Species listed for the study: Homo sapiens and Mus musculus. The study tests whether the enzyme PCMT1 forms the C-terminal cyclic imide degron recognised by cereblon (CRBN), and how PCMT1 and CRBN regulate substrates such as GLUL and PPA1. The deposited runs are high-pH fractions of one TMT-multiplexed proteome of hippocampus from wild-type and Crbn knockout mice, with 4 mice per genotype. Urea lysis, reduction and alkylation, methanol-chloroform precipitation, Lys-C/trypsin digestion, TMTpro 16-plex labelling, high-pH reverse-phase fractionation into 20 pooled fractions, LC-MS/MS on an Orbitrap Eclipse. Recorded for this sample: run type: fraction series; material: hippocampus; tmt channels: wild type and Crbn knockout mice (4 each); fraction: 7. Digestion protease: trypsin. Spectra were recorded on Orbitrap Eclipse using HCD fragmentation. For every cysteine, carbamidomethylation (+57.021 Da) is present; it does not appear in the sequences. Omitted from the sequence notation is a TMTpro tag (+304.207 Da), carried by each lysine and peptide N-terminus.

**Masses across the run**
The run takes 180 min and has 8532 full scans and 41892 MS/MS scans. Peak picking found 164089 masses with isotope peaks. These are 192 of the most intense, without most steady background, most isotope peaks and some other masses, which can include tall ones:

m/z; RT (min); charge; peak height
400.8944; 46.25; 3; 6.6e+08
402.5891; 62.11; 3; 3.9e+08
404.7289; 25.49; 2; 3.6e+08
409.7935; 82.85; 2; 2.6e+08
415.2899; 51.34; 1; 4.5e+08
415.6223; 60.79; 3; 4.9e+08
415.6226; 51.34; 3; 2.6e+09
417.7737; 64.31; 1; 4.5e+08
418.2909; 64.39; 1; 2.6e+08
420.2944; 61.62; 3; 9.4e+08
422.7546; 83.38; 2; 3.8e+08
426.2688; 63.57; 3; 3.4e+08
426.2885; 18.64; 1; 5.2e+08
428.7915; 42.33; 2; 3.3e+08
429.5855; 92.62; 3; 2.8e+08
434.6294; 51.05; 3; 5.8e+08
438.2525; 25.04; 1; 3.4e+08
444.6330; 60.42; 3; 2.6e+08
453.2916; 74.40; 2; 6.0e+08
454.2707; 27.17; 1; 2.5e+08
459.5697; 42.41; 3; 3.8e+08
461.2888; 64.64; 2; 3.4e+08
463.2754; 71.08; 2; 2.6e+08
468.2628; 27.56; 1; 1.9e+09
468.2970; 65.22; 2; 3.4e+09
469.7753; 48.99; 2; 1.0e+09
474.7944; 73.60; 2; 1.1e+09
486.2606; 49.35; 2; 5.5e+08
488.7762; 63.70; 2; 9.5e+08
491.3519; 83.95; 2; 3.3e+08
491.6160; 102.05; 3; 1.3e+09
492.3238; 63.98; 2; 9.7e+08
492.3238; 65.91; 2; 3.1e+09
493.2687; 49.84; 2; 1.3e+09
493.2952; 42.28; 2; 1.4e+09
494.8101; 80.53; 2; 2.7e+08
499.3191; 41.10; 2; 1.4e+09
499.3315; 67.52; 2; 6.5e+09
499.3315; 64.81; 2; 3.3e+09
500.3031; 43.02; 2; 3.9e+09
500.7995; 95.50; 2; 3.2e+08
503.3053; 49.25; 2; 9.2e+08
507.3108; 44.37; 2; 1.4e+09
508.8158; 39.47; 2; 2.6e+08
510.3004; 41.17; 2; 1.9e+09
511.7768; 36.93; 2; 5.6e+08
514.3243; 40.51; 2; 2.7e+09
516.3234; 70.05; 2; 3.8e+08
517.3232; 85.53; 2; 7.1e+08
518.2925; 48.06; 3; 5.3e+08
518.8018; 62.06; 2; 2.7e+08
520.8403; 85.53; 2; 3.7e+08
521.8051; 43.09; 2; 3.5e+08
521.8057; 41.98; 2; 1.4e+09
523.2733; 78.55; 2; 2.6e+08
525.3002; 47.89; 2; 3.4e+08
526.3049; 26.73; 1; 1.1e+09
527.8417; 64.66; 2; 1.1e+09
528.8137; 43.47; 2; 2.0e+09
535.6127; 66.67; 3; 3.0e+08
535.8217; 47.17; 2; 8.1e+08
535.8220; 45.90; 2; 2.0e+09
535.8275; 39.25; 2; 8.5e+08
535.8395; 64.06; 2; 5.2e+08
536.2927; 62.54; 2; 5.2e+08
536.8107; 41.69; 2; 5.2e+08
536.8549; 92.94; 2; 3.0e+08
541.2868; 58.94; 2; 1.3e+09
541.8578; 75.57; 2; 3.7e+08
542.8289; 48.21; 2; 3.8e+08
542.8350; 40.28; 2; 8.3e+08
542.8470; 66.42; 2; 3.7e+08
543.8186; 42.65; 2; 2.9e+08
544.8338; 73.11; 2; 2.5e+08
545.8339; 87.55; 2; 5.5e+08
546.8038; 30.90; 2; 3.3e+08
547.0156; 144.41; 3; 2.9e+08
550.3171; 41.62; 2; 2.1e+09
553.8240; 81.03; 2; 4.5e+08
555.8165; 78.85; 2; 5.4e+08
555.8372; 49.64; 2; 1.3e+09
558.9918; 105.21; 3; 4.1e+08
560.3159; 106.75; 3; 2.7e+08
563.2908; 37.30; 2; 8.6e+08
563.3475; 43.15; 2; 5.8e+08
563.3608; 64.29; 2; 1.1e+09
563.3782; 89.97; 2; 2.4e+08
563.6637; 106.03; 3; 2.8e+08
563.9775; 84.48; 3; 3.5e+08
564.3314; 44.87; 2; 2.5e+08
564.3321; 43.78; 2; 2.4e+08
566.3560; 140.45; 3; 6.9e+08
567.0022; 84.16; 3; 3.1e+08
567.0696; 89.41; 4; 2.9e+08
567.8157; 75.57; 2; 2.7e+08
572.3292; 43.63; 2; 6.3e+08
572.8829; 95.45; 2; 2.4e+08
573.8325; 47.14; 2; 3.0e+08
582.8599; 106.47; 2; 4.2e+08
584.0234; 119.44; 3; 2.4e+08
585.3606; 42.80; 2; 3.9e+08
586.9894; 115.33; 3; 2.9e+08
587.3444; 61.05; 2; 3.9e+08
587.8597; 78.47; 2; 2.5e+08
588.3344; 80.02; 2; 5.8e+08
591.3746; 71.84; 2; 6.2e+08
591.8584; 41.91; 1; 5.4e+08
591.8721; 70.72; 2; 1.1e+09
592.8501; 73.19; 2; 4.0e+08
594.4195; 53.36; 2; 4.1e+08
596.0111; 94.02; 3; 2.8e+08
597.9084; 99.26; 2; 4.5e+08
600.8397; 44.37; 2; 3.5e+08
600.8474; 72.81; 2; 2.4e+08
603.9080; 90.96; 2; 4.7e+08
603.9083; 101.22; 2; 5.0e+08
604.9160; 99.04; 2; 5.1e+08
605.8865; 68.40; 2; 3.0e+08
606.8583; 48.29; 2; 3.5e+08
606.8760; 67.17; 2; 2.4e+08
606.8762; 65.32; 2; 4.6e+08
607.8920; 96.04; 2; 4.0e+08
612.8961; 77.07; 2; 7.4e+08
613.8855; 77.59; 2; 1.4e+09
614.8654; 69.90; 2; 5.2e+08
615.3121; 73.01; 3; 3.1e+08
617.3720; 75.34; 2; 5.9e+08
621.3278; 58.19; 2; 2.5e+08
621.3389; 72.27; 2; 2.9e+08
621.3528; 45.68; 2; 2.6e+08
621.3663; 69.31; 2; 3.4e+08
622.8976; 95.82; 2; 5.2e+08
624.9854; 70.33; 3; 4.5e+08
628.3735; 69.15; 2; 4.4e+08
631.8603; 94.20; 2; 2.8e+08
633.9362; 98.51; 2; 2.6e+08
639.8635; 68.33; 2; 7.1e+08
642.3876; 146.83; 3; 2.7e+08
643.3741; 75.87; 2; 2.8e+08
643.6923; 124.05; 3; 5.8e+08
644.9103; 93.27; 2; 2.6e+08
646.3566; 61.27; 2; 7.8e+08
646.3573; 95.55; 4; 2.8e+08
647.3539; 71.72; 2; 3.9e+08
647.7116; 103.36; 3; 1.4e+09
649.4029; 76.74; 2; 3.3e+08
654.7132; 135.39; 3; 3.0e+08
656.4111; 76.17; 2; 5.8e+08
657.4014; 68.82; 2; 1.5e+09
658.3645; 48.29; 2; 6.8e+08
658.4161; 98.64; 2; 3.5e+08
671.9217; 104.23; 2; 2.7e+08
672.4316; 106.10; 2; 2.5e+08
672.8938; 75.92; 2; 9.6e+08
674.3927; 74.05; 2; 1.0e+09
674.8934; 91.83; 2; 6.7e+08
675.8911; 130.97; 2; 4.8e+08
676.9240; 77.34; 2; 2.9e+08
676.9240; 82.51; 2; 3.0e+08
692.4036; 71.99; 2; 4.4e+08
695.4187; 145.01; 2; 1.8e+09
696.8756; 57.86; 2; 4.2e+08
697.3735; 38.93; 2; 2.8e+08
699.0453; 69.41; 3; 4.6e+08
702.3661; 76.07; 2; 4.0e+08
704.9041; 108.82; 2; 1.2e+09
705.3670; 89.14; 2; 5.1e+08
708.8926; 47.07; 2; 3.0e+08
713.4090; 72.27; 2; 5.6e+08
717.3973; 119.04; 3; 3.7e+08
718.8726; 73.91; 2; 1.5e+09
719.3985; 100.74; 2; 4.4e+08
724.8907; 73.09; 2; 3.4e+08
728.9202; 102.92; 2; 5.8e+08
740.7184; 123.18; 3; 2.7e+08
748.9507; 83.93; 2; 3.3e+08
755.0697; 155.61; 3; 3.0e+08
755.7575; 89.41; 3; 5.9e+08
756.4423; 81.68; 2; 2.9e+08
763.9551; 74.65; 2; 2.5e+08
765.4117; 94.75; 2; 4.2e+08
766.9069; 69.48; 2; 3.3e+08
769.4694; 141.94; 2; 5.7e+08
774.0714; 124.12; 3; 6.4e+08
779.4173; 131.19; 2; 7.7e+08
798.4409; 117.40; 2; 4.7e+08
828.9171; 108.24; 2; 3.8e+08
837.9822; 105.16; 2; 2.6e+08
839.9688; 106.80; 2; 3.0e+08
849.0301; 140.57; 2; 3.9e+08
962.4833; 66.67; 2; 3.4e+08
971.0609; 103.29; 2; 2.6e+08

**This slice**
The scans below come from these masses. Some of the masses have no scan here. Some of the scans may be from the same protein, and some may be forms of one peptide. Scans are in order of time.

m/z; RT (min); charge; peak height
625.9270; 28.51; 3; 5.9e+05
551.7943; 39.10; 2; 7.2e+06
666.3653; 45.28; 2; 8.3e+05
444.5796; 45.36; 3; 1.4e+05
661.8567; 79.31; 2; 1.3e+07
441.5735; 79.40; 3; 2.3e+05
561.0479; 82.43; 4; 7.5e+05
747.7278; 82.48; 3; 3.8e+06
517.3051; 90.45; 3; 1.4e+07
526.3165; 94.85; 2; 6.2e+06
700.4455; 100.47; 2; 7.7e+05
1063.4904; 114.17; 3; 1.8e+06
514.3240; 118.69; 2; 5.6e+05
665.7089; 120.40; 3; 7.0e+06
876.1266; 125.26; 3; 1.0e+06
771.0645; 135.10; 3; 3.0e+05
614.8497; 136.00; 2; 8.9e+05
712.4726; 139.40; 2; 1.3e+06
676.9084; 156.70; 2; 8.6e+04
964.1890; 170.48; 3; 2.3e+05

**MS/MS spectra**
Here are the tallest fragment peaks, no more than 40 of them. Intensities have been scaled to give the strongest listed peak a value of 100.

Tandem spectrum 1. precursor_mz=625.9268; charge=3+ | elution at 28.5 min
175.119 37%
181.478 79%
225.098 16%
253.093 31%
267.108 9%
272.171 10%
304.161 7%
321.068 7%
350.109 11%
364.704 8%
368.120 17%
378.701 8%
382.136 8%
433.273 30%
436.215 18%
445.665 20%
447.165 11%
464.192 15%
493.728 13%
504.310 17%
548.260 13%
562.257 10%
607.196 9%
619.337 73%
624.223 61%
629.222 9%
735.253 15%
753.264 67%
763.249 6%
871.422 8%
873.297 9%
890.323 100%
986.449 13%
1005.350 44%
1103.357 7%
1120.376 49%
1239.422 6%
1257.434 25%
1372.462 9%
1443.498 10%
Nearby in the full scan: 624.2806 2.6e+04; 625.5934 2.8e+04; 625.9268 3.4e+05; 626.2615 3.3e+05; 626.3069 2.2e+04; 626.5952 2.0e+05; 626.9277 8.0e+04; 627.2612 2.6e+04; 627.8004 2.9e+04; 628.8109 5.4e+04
Likeliest peptide: QADHDDHECCER
Confidence: 99%
From: Potassium voltage-gated channel subfamily A member 1 (Kcna1, P16388)
Assigned peaks:
175.119 37% <y1>
181.478 79% <?>
225.098 16% <internal DH-CO>
253.093 31% <internal DH>
267.108 9% <internal HE>
272.171 10% <?>
304.161 7% <y2>
321.068 7% <internal CC>
350.109 11% <?>
364.704 8% <?>
368.120 17% <internal DHD>
378.701 8% <b4^2+>
382.136 8% <internal DHE>
433.273 30% <b1>
436.215 18% <b5^2+>
445.665 20% <y6^2+>
447.165 11% <y3-NH3>
464.192 15% <y3>
493.728 13% <b6^2+>
504.310 17% <b2>
548.260 13% <?>
562.257 10% <b7^2+>
607.196 9% <y4-NH3>
619.337 73% <b3>
624.223 61% <y4>
629.222 9% <y9^2+>
735.253 15% <y5-H2O>
753.264 67% <y5>
763.249 6% <?>
871.422 8% <b5>
873.297 9% <y6-NH3>
890.323 100% <y6>
986.449 13% <b6>
1005.350 44% <y7>
1103.357 7% <y8-NH3>
1120.376 49% <y8>
1239.422 6% <y9-H2O>
1257.434 25% <y9>
1372.462 9% <y10>
1443.498 10% <y11>

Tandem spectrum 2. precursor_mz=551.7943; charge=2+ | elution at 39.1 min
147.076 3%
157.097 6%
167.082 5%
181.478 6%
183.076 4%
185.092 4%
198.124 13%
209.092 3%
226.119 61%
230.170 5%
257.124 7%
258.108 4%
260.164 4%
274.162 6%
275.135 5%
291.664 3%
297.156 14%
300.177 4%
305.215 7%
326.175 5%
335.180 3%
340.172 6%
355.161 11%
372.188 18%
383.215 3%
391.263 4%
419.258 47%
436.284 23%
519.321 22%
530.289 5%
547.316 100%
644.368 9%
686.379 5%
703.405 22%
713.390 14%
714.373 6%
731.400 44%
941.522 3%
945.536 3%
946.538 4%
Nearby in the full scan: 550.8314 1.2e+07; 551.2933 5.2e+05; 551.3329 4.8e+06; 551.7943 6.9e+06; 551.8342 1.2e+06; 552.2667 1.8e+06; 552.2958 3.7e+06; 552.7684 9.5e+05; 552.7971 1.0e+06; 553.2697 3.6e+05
Likeliest peptide: NQPSPQAG
Confidence: 99%
From: Synaptojanin-1 (Synj1, Q8CHC4)
Assigned peaks:
147.076 3% <y2>
157.097 6% <internal PS-CO>
167.082 5% <internal PS-H2O>
181.478 6% <?>
183.076 4% <?>
185.092 4% <internal PS>
198.124 13% <internal QP-CO>
209.092 3% <?>
226.119 61% <internal QP>
230.170 5% <?>
257.124 7% <y3-H2O>
258.108 4% <y3-NH3>
260.164 4% <?>
274.162 6% <?>
275.135 5% <y3>
291.664 3% <?>
297.156 14% <internal PQA>
300.177 4% <?>
305.215 7% <tag ion>
326.175 5% <?>
335.180 3% <?>
340.172 6% <?>
355.161 11% <y4-NH3>
372.188 18% <y4>
383.215 3% <?>
391.263 4% <a1>
419.258 47% <b1>
436.284 23% <?>
519.321 22% <a2>
530.289 5% <b2-NH3>
547.316 100% <b2>
644.368 9% <b3>
686.379 5% <?>
703.405 22% <a4>
713.390 14% <b4-H2O>
714.373 6% <b4-NH3>
731.400 44% <b4>
941.522 3% <?>
945.536 3% <?>
946.538 4% <?>

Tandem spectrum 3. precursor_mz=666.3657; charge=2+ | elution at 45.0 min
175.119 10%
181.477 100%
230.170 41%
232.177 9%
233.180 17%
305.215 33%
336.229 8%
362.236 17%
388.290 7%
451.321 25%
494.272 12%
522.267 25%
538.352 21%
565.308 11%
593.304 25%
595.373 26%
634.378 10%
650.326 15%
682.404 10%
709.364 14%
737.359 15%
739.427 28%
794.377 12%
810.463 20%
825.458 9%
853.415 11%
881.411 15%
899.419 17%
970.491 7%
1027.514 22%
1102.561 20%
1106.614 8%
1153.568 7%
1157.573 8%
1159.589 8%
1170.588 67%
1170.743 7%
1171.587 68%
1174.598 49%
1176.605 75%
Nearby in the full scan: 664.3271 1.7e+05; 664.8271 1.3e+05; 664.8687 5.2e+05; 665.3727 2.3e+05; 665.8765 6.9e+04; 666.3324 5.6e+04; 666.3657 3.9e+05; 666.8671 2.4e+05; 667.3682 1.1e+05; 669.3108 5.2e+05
Likeliest peptide: GCAGSGSK
Confidence: 99%
From: Methionine-R-sulfoxide reductase B2, mitochondrial (Msrb2, Q78J03)
Assigned peaks:
175.119 10% <?>
181.477 100% <?>
230.170 41% <?>
232.177 9% <?>
233.180 17% <?>
305.215 33% <tag ion>
336.229 8% <?>
362.236 17% <b1>
388.290 7% <?>
451.321 25% <y1>
494.272 12% <a2>
522.267 25% <b2>
538.352 21% <y2>
565.308 11% <a3>
593.304 25% <b3>
595.373 26% <y3>
634.378 10% <?>
650.326 15% <b4>
682.404 10% <y4>
709.364 14% <a5>
737.359 15% <b5>
739.427 28% <y5>
794.377 12% <b6>
810.463 20% <y6>
825.458 9% <?>
853.415 11% <a7>
881.411 15% <b7>
899.419 17% <?>
970.491 7% <y7>
1027.514 22% <?>
1102.561 20% <?>
1106.614 8% <?>
1153.568 7% <?>
1157.573 8% <?>
1159.589 8% <?>
1170.588 67% <?>
1170.743 7% <?>
1171.587 68% <?>
1174.598 49% <?>
1176.605 75% <?>

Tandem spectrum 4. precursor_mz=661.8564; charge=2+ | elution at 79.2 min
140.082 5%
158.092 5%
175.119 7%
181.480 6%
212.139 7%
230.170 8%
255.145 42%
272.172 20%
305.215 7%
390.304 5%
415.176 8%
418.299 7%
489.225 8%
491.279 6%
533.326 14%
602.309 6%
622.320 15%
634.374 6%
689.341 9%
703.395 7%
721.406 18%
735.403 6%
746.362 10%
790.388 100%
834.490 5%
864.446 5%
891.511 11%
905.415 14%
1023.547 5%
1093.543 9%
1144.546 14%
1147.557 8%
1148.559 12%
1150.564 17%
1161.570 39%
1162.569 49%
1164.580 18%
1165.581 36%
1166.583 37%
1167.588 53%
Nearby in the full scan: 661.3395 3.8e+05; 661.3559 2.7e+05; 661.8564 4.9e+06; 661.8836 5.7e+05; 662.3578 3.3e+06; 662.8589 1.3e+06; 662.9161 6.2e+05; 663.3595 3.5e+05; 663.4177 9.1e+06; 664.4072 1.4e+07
Likeliest peptide: LDTSLGCPR
Confidence: 99%
From: Methionine-R-sulfoxide reductase B2, mitochondrial (Msrb2, Q78J03)
Assigned peaks:
140.082 5% <?>
158.092 5% <y1-NH3>
175.119 7% <y1>
181.480 6% <?>
212.139 7% <?>
230.170 8% <?>
255.145 42% <y2-NH3>
272.172 20% <y2>
305.215 7% <tag ion>
390.304 5% <a1>
415.176 8% <y3-NH3>
418.299 7% <b1>
489.225 8% <y4>
491.279 6% <?>
533.326 14% <b2>
602.309 6% <y5>
622.320 15% <?>
634.374 6% <b3>
689.341 9% <y6>
703.395 7% <b4-H2O>
721.406 18% <b4>
735.403 6% <?>
746.362 10% <?>
790.388 100% <y7>
834.490 5% <b5>
864.446 5% <?>
891.511 11% <b6>
905.415 14% <y8>
1023.547 5% <?>
1093.543 9% <?>
1144.546 14% <?>
1147.557 8% <?>
1148.559 12% <?>
1150.564 17% <?>
1161.570 39% <?>
1162.569 49% <?>
1164.580 18% <?>
1165.581 36% <?>
1166.583 37% <?>
1167.588 53% <?>

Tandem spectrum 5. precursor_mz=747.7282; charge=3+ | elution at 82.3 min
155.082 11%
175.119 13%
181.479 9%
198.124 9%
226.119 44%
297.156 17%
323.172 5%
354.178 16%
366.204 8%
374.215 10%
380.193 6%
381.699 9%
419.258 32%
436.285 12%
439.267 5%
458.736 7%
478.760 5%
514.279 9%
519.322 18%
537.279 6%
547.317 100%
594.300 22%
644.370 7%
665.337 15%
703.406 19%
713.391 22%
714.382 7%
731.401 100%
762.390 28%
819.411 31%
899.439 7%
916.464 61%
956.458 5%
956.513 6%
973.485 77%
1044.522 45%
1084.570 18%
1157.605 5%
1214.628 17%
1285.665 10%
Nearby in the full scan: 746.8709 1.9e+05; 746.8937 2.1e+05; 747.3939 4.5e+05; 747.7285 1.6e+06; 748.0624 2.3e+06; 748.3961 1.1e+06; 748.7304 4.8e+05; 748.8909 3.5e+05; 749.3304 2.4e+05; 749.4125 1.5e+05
Against scan 2, this peptide measures about 1138.59 Da heavier. Recurring here: scan 2's b1, b2, b3 and b4. Shifted by that mass: that scan's y2 to 1285.665 (y15 here).
Likeliest peptide: NQPSPQAGLAGPGPAGYGAAR
Confidence: 99%
From: Synaptojanin-1 (Synj1, Q8CHC4)
Assigned peaks:
155.082 11% <internal GP>
175.119 13% <y1>
181.479 9% <?>
198.124 9% <internal QP-CO>
226.119 44% <internal QP>
297.156 17% <internal PQA>
323.172 5% <internal PGPA>
354.178 16% <internal PQAG>
366.204 8% <?>
374.215 10% <y4>
380.193 6% <internal PGPAG>
381.699 9% <y8^2+>
419.258 32% <b1>
436.285 12% <?>
439.267 5% <?>
458.736 7% <y10^2+>
478.760 5% <?>
514.279 9% <?>
519.322 18% <a2>
537.279 6% <y5>
547.317 100% <b2>
594.300 22% <y6>
644.370 7% <b3>
665.337 15% <y7>
703.406 19% <a4>
713.391 22% <b4-H2O>
714.382 7% <?>
731.401 100% <b4>
762.390 28% <y8>
819.411 31% <y9>
899.439 7% <y10-NH3>
916.464 61% <y10>
956.458 5% <y11-NH3>
956.513 6% <b6>
973.485 77% <y11>
1044.522 45% <y12>
1084.570 18% <b8>
1157.605 5% <y13>
1214.628 17% <y14>
1285.665 10% <y15>

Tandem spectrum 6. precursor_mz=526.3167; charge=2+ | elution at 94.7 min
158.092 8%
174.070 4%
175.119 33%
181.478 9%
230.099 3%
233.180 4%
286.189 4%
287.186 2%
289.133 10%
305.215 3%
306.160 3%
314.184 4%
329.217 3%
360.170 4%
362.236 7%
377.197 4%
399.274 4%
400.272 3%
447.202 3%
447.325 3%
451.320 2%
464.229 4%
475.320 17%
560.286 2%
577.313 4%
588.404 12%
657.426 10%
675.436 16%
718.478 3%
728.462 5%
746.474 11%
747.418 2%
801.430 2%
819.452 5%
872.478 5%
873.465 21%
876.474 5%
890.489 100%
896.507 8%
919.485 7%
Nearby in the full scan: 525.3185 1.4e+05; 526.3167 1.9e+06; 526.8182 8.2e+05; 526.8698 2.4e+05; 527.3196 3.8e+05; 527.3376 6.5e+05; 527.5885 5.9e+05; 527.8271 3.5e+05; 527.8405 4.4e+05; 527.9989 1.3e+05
Likeliest peptide: GLLSAMR
Confidence: 99%
From: Metabotropic glutamate receptor 1 (Grm1, P97772)
Assigned peaks:
158.092 8% <y1-NH3>
174.070 4% <?>
175.119 33% <y1>
181.478 9% <?>
230.099 3% <?>
233.180 4% <?>
286.189 4% <?>
287.186 2% <?>
289.133 10% <y2-NH3>
305.215 3% <tag ion>
306.160 3% <y2>
314.184 4% <?>
329.217 3% <?>
360.170 4% <y3-NH3>
362.236 7% <b1>
377.197 4% <y3>
399.274 4% <?>
400.272 3% <?>
447.202 3% <y4-NH3>
447.325 3% <a2>
451.320 2% <?>
464.229 4% <y4>
475.320 17% <b2>
560.286 2% <y5-NH3>
577.313 4% <y5>
588.404 12% <b3>
657.426 10% <b4-H2O>
675.436 16% <b4>
718.478 3% <a5>
728.462 5% <b5-H2O>
746.474 11% <b5>
747.418 2% <?>
801.430 2% <?>
819.452 5% <?>
872.478 5% <?>
873.465 21% <?>
876.474 5% <?>
890.489 100% <?>
896.507 8% <?>
919.485 7% <?>

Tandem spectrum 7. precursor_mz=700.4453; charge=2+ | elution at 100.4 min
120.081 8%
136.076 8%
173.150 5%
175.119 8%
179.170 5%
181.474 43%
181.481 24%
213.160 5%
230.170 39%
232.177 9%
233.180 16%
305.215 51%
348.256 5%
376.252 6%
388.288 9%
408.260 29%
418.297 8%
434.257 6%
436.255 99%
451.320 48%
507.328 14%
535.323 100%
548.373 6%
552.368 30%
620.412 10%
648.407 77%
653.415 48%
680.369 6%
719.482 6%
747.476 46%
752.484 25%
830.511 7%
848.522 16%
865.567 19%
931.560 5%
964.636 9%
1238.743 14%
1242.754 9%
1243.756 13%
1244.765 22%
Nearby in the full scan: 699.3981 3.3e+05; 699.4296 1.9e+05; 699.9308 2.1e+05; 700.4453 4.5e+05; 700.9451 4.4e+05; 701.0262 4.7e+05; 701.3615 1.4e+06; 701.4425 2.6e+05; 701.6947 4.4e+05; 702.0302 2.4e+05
Likeliest peptide: MVIVTTK
Confidence: 99%
From: C-X-C motif chemokine 14 (Cxcl14, Q9WUQ5)
Assigned peaks:
120.081 8% <?>
136.076 8% <?>
173.150 5% <?>
175.119 8% <?>
179.170 5% <?>
181.474 43% <?>
181.481 24% <?>
213.160 5% <internal VI>
230.170 39% <?>
232.177 9% <?>
233.180 16% <?>
305.215 51% <tag ion>
348.256 5% <?>
376.252 6% <?>
388.288 9% <?>
408.260 29% <a1>
418.297 8% <?>
434.257 6% <?>
436.255 99% <b1>
451.320 48% <y1>
507.328 14% <a2>
535.323 100% <b2>
548.373 6% <?>
552.368 30% <y2>
620.412 10% <a3>
648.407 77% <b3>
653.415 48% <y3>
680.369 6% <?>
719.482 6% <a4>
747.476 46% <b4>
752.484 25% <y4>
830.511 7% <b5-H2O>
848.522 16% <b5>
865.567 19% <y5>
931.560 5% <b6-H2O>
964.636 9% <y6>
1238.743 14% <?>
1242.754 9% <?>
1243.756 13% <?>
1244.765 22% <?>

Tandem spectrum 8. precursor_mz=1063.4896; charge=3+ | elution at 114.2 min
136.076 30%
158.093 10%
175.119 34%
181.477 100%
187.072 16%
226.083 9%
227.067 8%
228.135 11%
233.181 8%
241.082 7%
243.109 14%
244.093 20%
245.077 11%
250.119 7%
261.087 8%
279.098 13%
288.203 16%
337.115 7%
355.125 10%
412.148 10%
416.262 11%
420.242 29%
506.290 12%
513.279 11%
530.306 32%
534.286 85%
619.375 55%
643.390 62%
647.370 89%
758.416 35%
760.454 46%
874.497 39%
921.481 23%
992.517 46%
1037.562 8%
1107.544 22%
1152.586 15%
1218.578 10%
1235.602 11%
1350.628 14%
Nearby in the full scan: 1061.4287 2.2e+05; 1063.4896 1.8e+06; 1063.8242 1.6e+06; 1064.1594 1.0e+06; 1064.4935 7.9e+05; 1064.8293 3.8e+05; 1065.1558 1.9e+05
Likeliest peptide: DNILNYDEQGGGEEDQDAYDINQLR
Confidence: 99%
From: Cadherin-15 (Cdh15, P33146)
Assigned peaks:
136.076 30% <imm(Y)>
158.093 10% <y1-NH3>
175.119 34% <y1>
181.477 100% <?>
187.072 16% <internal GE>
226.083 9% <?>
227.067 8% <internal DE-H2O>
228.135 11% <internal NI>
233.181 8% <?>
241.082 7% <?>
243.109 14% <internal NQ>
244.093 20% <internal DQ>
245.077 11% <internal DE>
250.119 7% <?>
261.087 8% <?>
279.098 13% <internal YD>
288.203 16% <y2>
337.115 7% <?>
355.125 10% <?>
412.148 10% <?>
416.262 11% <y3>
420.242 29% <b1>
506.290 12% <a2>
513.279 11% <y4-NH3>
530.306 32% <y4>
534.286 85% <b2>
619.375 55% <a3>
643.390 62% <y5>
647.370 89% <b3>
758.416 35% <y6>
760.454 46% <b4>
874.497 39% <b5>
921.481 23% <y7>
992.517 46% <y8>
1037.562 8% <b6>
1107.544 22% <y9>
1152.586 15% <b7>
1218.578 10% <y10-NH3>
1235.602 11% <y10>
1350.628 14% <y11>

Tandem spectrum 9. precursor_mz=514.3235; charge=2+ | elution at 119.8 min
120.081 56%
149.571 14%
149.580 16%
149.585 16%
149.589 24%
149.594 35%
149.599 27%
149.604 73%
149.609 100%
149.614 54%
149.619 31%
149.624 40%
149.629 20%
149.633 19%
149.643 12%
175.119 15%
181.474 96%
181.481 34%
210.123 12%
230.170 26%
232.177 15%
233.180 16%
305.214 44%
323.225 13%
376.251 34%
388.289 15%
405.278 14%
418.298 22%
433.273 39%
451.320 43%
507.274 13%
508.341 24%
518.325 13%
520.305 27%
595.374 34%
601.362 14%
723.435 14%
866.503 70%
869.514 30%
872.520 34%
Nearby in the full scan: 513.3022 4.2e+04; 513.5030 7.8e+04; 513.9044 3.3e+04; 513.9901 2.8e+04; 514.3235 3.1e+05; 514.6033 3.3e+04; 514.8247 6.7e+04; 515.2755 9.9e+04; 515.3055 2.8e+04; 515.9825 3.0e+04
Likeliest peptide: none found

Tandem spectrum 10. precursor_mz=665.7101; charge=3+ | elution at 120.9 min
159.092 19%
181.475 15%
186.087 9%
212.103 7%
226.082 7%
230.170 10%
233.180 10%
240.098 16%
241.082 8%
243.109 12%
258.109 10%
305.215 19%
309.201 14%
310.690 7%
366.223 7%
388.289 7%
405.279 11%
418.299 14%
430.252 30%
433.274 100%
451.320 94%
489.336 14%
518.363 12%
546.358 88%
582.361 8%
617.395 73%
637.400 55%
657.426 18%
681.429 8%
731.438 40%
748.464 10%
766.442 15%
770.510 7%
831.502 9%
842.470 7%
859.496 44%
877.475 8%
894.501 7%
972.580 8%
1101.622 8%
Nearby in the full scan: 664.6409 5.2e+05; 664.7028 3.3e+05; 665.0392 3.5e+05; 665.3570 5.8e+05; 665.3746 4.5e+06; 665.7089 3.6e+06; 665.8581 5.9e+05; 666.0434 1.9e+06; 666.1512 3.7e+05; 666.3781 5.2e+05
Likeliest peptide: QIANQLEQEWK
Confidence: 99%
From: Triple functional domain protein (Trio, Q0KL02)
Assigned peaks:
159.092 19% <imm(W)>
181.475 15% <?>
186.087 9% <internal AN>
212.103 7% <?>
226.082 7% <?>
230.170 10% <?>
233.180 10% <?>
240.098 16% <internal EQ-H2O>
241.082 8% <?>
243.109 12% <internal NQ>
258.109 10% <internal EQ>
305.215 19% <tag ion>
309.201 14% <?>
310.690 7% <y2-NH3^2+>
366.223 7% <?>
388.289 7% <?>
405.279 11% <a1>
418.299 14% <?>
430.252 30% <?>
433.274 100% <b1>
451.320 94% <y1>
489.336 14% <?>
518.363 12% <a2>
546.358 88% <b2>
582.361 8% <?>
617.395 73% <b3>
637.400 55% <y2>
657.426 18% <?>
681.429 8% <?>
731.438 40% <b4>
748.464 10% <?>
766.442 15% <y3>
770.510 7% <?>
831.502 9% <a5>
842.470 7% <b5-NH3>
859.496 44% <b5>
877.475 8% <y4-NH3>
894.501 7% <y4>
972.580 8% <b6>
1101.622 8% <b7>

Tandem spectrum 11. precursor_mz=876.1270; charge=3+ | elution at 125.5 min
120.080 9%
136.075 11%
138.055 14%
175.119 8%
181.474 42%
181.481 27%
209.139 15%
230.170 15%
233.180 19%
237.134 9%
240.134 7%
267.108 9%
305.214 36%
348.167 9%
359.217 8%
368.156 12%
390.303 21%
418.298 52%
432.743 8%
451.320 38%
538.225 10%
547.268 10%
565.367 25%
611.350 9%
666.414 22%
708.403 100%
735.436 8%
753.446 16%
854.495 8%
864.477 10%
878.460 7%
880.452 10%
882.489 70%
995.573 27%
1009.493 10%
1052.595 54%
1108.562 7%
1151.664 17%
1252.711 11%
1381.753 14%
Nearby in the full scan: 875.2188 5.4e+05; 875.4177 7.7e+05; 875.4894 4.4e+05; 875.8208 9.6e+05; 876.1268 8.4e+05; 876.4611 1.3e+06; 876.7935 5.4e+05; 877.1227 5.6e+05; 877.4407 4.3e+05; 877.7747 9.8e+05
Likeliest peptide: LFTSELGVTEHVEGDPCK
Confidence: 99%
From: Triple functional domain protein (Trio, Q0KL02)
Assigned peaks:
120.080 9% <imm(F)>
136.075 11% <?>
138.055 14% <?>
175.119 8% <?>
181.474 42% <?>
181.481 27% <?>
209.139 15% <internal HV-CO>
230.170 15% <?>
233.180 19% <?>
237.134 9% <internal HV>
240.134 7% <?>
267.108 9% <internal EH>
305.214 36% <tag ion>
348.167 9% <?>
359.217 8% <?>
368.156 12% <internal TEH>
390.303 21% <a1>
418.298 52% <b1>
432.743 8% <?>
451.320 38% <y1>
538.225 10% <?>
547.268 10% <?>
565.367 25% <b2>
611.350 9% <y2>
666.414 22% <b3>
708.403 100% <y3>
735.436 8% <b4-H2O>
753.446 16% <b4>
854.495 8% <a5>
864.477 10% <b5-H2O>
878.460 7% <?>
880.452 10% <y5>
882.489 70% <b5>
995.573 27% <b6>
1009.493 10% <y6>
1052.595 54% <b7>
1108.562 7% <y7>
1151.664 17% <b8>
1252.711 11% <b9>
1381.753 14% <b10>

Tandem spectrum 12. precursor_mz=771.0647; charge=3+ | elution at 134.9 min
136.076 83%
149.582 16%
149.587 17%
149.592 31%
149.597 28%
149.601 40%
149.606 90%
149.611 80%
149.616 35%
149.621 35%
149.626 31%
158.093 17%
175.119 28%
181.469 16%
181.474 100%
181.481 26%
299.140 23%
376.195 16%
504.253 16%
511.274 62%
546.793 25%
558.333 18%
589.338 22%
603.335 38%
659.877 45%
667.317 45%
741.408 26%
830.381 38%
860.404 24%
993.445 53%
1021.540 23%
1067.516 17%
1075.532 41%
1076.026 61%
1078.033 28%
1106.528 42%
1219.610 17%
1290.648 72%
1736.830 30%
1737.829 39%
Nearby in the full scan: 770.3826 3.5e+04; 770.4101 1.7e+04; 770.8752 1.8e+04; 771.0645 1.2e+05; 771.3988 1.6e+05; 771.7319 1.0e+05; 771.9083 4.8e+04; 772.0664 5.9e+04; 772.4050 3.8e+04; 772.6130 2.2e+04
Likeliest peptide: NRPSFDAILYYYQSGGR
Confidence: 99%
From: Potassium voltage-gated channel subfamily A member 1 (Kcna1, P16388) (or a close relative)
Assigned peaks:
136.076 83% <imm(Y)>
149.582 16% <?>
149.587 17% <?>
149.592 31% <?>
149.597 28% <?>
149.601 40% <?>
149.606 90% <?>
149.611 80% <?>
149.616 35% <?>
149.621 35% <?>
149.626 31% <?>
158.093 17% <y1-NH3>
175.119 28% <y1>
181.469 16% <?>
181.474 100% <?>
181.481 26% <?>
299.140 23% <?>
376.195 16% <y4>
504.253 16% <y5>
511.274 62% <b6^2+>
546.793 25% <b7^2+>
558.333 18% <b2-NH3>
589.338 22% <?>
603.335 38% <b8^2+>
659.877 45% <b9^2+>
667.317 45% <y6>
741.408 26% <b10^2+>
830.381 38% <y7>
860.404 24% <y15-NH3^2+>
993.445 53% <y8>
1021.540 23% <b6>
1067.516 17% <?>
1075.532 41% <?>
1076.026 61% <?>
1078.033 28% <?>
1106.528 42% <y9>
1219.610 17% <y10>
1290.648 72% <y11>
1736.830 30% <y15>
1737.829 39% <y15 iso1>

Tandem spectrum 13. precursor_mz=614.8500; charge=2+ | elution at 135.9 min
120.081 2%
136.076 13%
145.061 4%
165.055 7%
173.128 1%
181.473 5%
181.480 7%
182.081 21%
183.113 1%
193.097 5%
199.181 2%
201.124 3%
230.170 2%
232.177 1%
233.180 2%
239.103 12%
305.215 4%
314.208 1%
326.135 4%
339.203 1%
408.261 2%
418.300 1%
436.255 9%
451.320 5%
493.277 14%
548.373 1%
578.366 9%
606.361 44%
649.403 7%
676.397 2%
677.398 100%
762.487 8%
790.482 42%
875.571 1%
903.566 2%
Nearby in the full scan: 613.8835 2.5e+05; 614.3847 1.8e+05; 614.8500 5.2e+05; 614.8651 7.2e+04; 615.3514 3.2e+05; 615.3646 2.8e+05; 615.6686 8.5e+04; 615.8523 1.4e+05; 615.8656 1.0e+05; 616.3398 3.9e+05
Likeliest peptide: MGLALISGY
Confidence: 99%
From: D-amino-acid oxidase (Dao, P18894)
Assigned peaks:
120.081 2% <?>
136.076 13% <imm(Y)>
145.061 4% <internal SG>
165.055 7% <?>
173.128 1% <internal IS-CO>
181.473 5% <?>
181.480 7% <?>
182.081 21% <y1>
183.113 1% <internal IS-H2O>
193.097 5% <?>
199.181 2% <?>
201.124 3% <internal IS>
230.170 2% <?>
232.177 1% <?>
233.180 2% <?>
239.103 12% <y2>
305.215 4% <tag ion>
314.208 1% <internal LIS>
326.135 4% <y3>
339.203 1% <?>
408.261 2% <a1>
418.300 1% <?>
436.255 9% <b1>
451.320 5% <?>
493.277 14% <b2>
548.373 1% <?>
578.366 9% <a3>
606.361 44% <b3>
649.403 7% <a4>
676.397 2% <?>
677.398 100% <b4>
762.487 8% <a5>
790.482 42% <b5>
875.571 1% <a6>
903.566 2% <b6>

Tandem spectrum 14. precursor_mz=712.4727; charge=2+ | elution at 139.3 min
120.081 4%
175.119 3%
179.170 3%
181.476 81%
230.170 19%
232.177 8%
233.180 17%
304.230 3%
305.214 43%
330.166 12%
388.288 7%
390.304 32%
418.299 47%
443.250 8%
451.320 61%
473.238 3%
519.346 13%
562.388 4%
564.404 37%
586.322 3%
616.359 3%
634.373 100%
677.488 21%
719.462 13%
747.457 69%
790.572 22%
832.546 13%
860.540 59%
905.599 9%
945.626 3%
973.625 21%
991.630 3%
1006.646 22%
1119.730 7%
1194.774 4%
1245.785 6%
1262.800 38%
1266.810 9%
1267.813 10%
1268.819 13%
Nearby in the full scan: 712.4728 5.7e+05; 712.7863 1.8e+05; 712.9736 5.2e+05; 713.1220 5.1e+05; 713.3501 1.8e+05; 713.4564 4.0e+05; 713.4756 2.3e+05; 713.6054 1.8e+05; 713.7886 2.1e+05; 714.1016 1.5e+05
Likeliest peptide: LTDLLIK
Confidence: 90%
From: Triple functional domain protein (Trio, Q0KL02) (or a close relative)
Assigned peaks:
120.081 4% <?>
175.119 3% <?>
179.170 3% <?>
181.476 81% <?>
230.170 19% <?>
232.177 8% <?>
233.180 17% <?>
304.230 3% <?>
305.214 43% <tag ion>
330.166 12% <internal TDL>
388.288 7% <?>
390.304 32% <a1>
418.299 47% <b1>
443.250 8% <internal TDLL>
451.320 61% <y1>
473.238 3% <?>
519.346 13% <b2>
562.388 4% <?>
564.404 37% <y2>
586.322 3% <?>
616.359 3% <b3-H2O>
634.373 100% <b3>
677.488 21% <y3>
719.462 13% <a4>
747.457 69% <b4>
790.572 22% <y4>
832.546 13% <a5>
860.540 59% <b5>
905.599 9% <y5>
945.626 3% <a6>
973.625 21% <b6>
991.630 3% <?>
1006.646 22% <y6>
1119.730 7% <?>
1194.774 4% <?>
1245.785 6% <?>
1262.800 38% <?>
1266.810 9% <?>
1267.813 10% <?>
1268.819 13% <?>

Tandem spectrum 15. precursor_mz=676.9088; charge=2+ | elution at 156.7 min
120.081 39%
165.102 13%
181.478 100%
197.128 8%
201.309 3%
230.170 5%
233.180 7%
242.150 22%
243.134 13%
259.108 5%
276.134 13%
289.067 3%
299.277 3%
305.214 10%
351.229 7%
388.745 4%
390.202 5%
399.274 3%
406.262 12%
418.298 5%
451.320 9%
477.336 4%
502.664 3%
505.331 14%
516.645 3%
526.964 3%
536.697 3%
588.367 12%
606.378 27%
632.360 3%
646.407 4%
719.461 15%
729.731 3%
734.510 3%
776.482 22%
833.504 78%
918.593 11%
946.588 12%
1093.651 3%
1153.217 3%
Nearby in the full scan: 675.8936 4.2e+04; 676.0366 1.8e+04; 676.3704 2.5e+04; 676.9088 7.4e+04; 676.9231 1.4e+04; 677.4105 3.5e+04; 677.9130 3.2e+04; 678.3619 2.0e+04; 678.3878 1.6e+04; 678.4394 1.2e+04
Likeliest peptide: TVTLGGIFQL
Confidence: 99%
From: D-amino-acid oxidase (Dao, P18894)
Assigned peaks:
120.081 39% <imm(F)>
165.102 13% <?>
181.478 100% <?>
197.128 8% <?>
201.309 3% <?>
230.170 5% <?>
233.180 7% <?>
242.150 22% <y2-H2O>
243.134 13% <y2-NH3>
259.108 5% <?>
276.134 13% <internal FQ>
289.067 3% <?>
299.277 3% <?>
305.214 10% <tag ion>
351.229 7% <?>
388.745 4% <?>
390.202 5% <y3-NH3>
399.274 3% <?>
406.262 12% <b1>
418.298 5% <?>
451.320 9% <?>
477.336 4% <a2>
502.664 3% <?>
505.331 14% <b2>
516.645 3% <?>
526.964 3% <?>
536.697 3% <?>
588.367 12% <b3-H2O>
606.378 27% <b3>
632.360 3% <?>
646.407 4% <?>
719.461 15% <b4>
729.731 3% <?>
734.510 3% <?>
776.482 22% <b5>
833.504 78% <b6>
918.593 11% <a7>
946.588 12% <b7>
1093.651 3% <b8>
1153.217 3% <?>

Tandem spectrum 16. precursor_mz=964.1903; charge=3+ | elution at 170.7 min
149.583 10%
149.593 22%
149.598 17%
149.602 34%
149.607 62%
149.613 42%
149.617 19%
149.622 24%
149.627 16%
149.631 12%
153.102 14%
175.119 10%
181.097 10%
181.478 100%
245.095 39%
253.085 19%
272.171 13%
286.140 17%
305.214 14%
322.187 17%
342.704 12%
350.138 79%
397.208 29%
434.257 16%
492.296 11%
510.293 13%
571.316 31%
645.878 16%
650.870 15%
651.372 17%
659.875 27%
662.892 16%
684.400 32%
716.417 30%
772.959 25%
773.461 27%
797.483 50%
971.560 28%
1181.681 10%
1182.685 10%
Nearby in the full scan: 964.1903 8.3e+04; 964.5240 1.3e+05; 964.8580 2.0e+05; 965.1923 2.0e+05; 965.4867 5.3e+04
Likeliest peptide: EHILPSLSHLLPALDLLEASSPM(+15.99)S
Confidence: 90%
From: Haloacid dehalogenase-like hydrolase domain-containing protein 3 (Hdhd3, Q9CYW4)
Assigned peaks:
149.583 10% <?>
149.593 22% <?>
149.598 17% <?>
149.602 34% <?>
149.607 62% <?>
149.613 42% <?>
149.617 19% <?>
149.622 24% <?>
149.627 16% <?>
149.631 12% <?>
153.102 14% <?>
175.119 10% <?>
181.097 10% <?>
181.478 100% <?>
245.095 39% <?>
253.085 19% <y2>
272.171 13% <?>
286.140 17% <y3-CH4SO>
305.214 14% <tag ion>
322.187 17% <?>
342.704 12% <b3^2+>
350.138 79% <y3>
397.208 29% <internal PALD>
434.257 16% <b1>
492.296 11% <?>
510.293 13% <internal PALDL>
571.316 31% <b2>
645.878 16% <?>
650.870 15% <b9-H2O^2+>
651.372 17% <b9-H2O^2+ iso1>
659.875 27% <b9^2+>
662.892 16% <?>
684.400 32% <b3>
716.417 30% <b10^2+>
772.959 25% <b11^2+>
773.461 27% <b11^2+ iso1>
797.483 50% <b4>
971.560 28% <?>
1181.681 10% <b8>
1182.685 10% <b8 iso1>

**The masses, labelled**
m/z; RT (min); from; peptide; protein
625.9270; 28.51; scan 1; QADHDDHECCER; Kcna1
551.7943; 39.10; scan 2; NQPSPQAG; Synj1
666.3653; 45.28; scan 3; GCAGSGSK; Msrb2
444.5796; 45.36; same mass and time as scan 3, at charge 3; GCAGSGSK; Msrb2
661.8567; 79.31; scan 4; LDTSLGCPR; Msrb2
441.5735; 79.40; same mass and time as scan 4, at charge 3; LDTSLGCPR; Msrb2
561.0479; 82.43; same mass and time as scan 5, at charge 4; NQPSPQAGLAGPGPAGYGAAR; Synj1
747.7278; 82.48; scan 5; NQPSPQAGLAGPGPAGYGAAR; Synj1
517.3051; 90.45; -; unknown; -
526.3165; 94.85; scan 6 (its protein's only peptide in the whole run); GLLSAMR; Grm1 (rests on one peptide)
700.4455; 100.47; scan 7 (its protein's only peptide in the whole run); MVIVTTK; Cxcl14 (rests on one peptide)
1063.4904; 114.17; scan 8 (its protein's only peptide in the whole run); DNILNYDEQGGGEEDQDAYDINQLR; Cdh15 (rests on one peptide)
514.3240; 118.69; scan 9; unknown; -
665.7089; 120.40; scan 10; QIANQLEQEWK; Trio
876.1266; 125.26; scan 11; LFTSELGVTEHVEGDPCK; Trio
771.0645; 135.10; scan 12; NRPSFDAILYYYQSGGR; Kcna1 (or a close relative)
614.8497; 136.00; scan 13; MGLALISGY; Dao
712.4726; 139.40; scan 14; LTDLLIK; Trio (or a close relative)
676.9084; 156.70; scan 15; TVTLGGIFQL; Dao
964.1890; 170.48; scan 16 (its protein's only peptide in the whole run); EHILPSLSHLLPALDLLEASSPM(+15.99)S; Hdhd3 (rests on one peptide)

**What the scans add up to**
- Scans 1 and 12: 2 peptides of Potassium voltage-gated channel subfamily A member 1 (Kcna1, P16388). These scans cover residues 27-38 and 85-101 of its 495 residues. 1 of the peptides could also come from a close relative.
- Scans 2 and 5: 2 peptides of Synaptojanin-1 (Synj1, Q8CHC4). These scans cover residues 1172-1192 of its 1574 residues.
- Scans 3 and 4: 2 peptides of Methionine-R-sulfoxide reductase B2, mitochondrial (Msrb2, Q78J03). These scans cover residues 23-30 and 126-134 of its 175 residues.
- Scans 10, 11 and 14: 3 peptides of Triple functional domain protein (Trio, Q0KL02). These scans cover residues 421-431, 1537-1554 and 2093-2099 of its 3102 residues. 1 of the peptides could also come from a close relative.
- Scans 13 and 15: 2 peptides of D-amino-acid oxidase (Dao, P18894). These scans cover residues 86-94 and 233-242 of its 345 residues.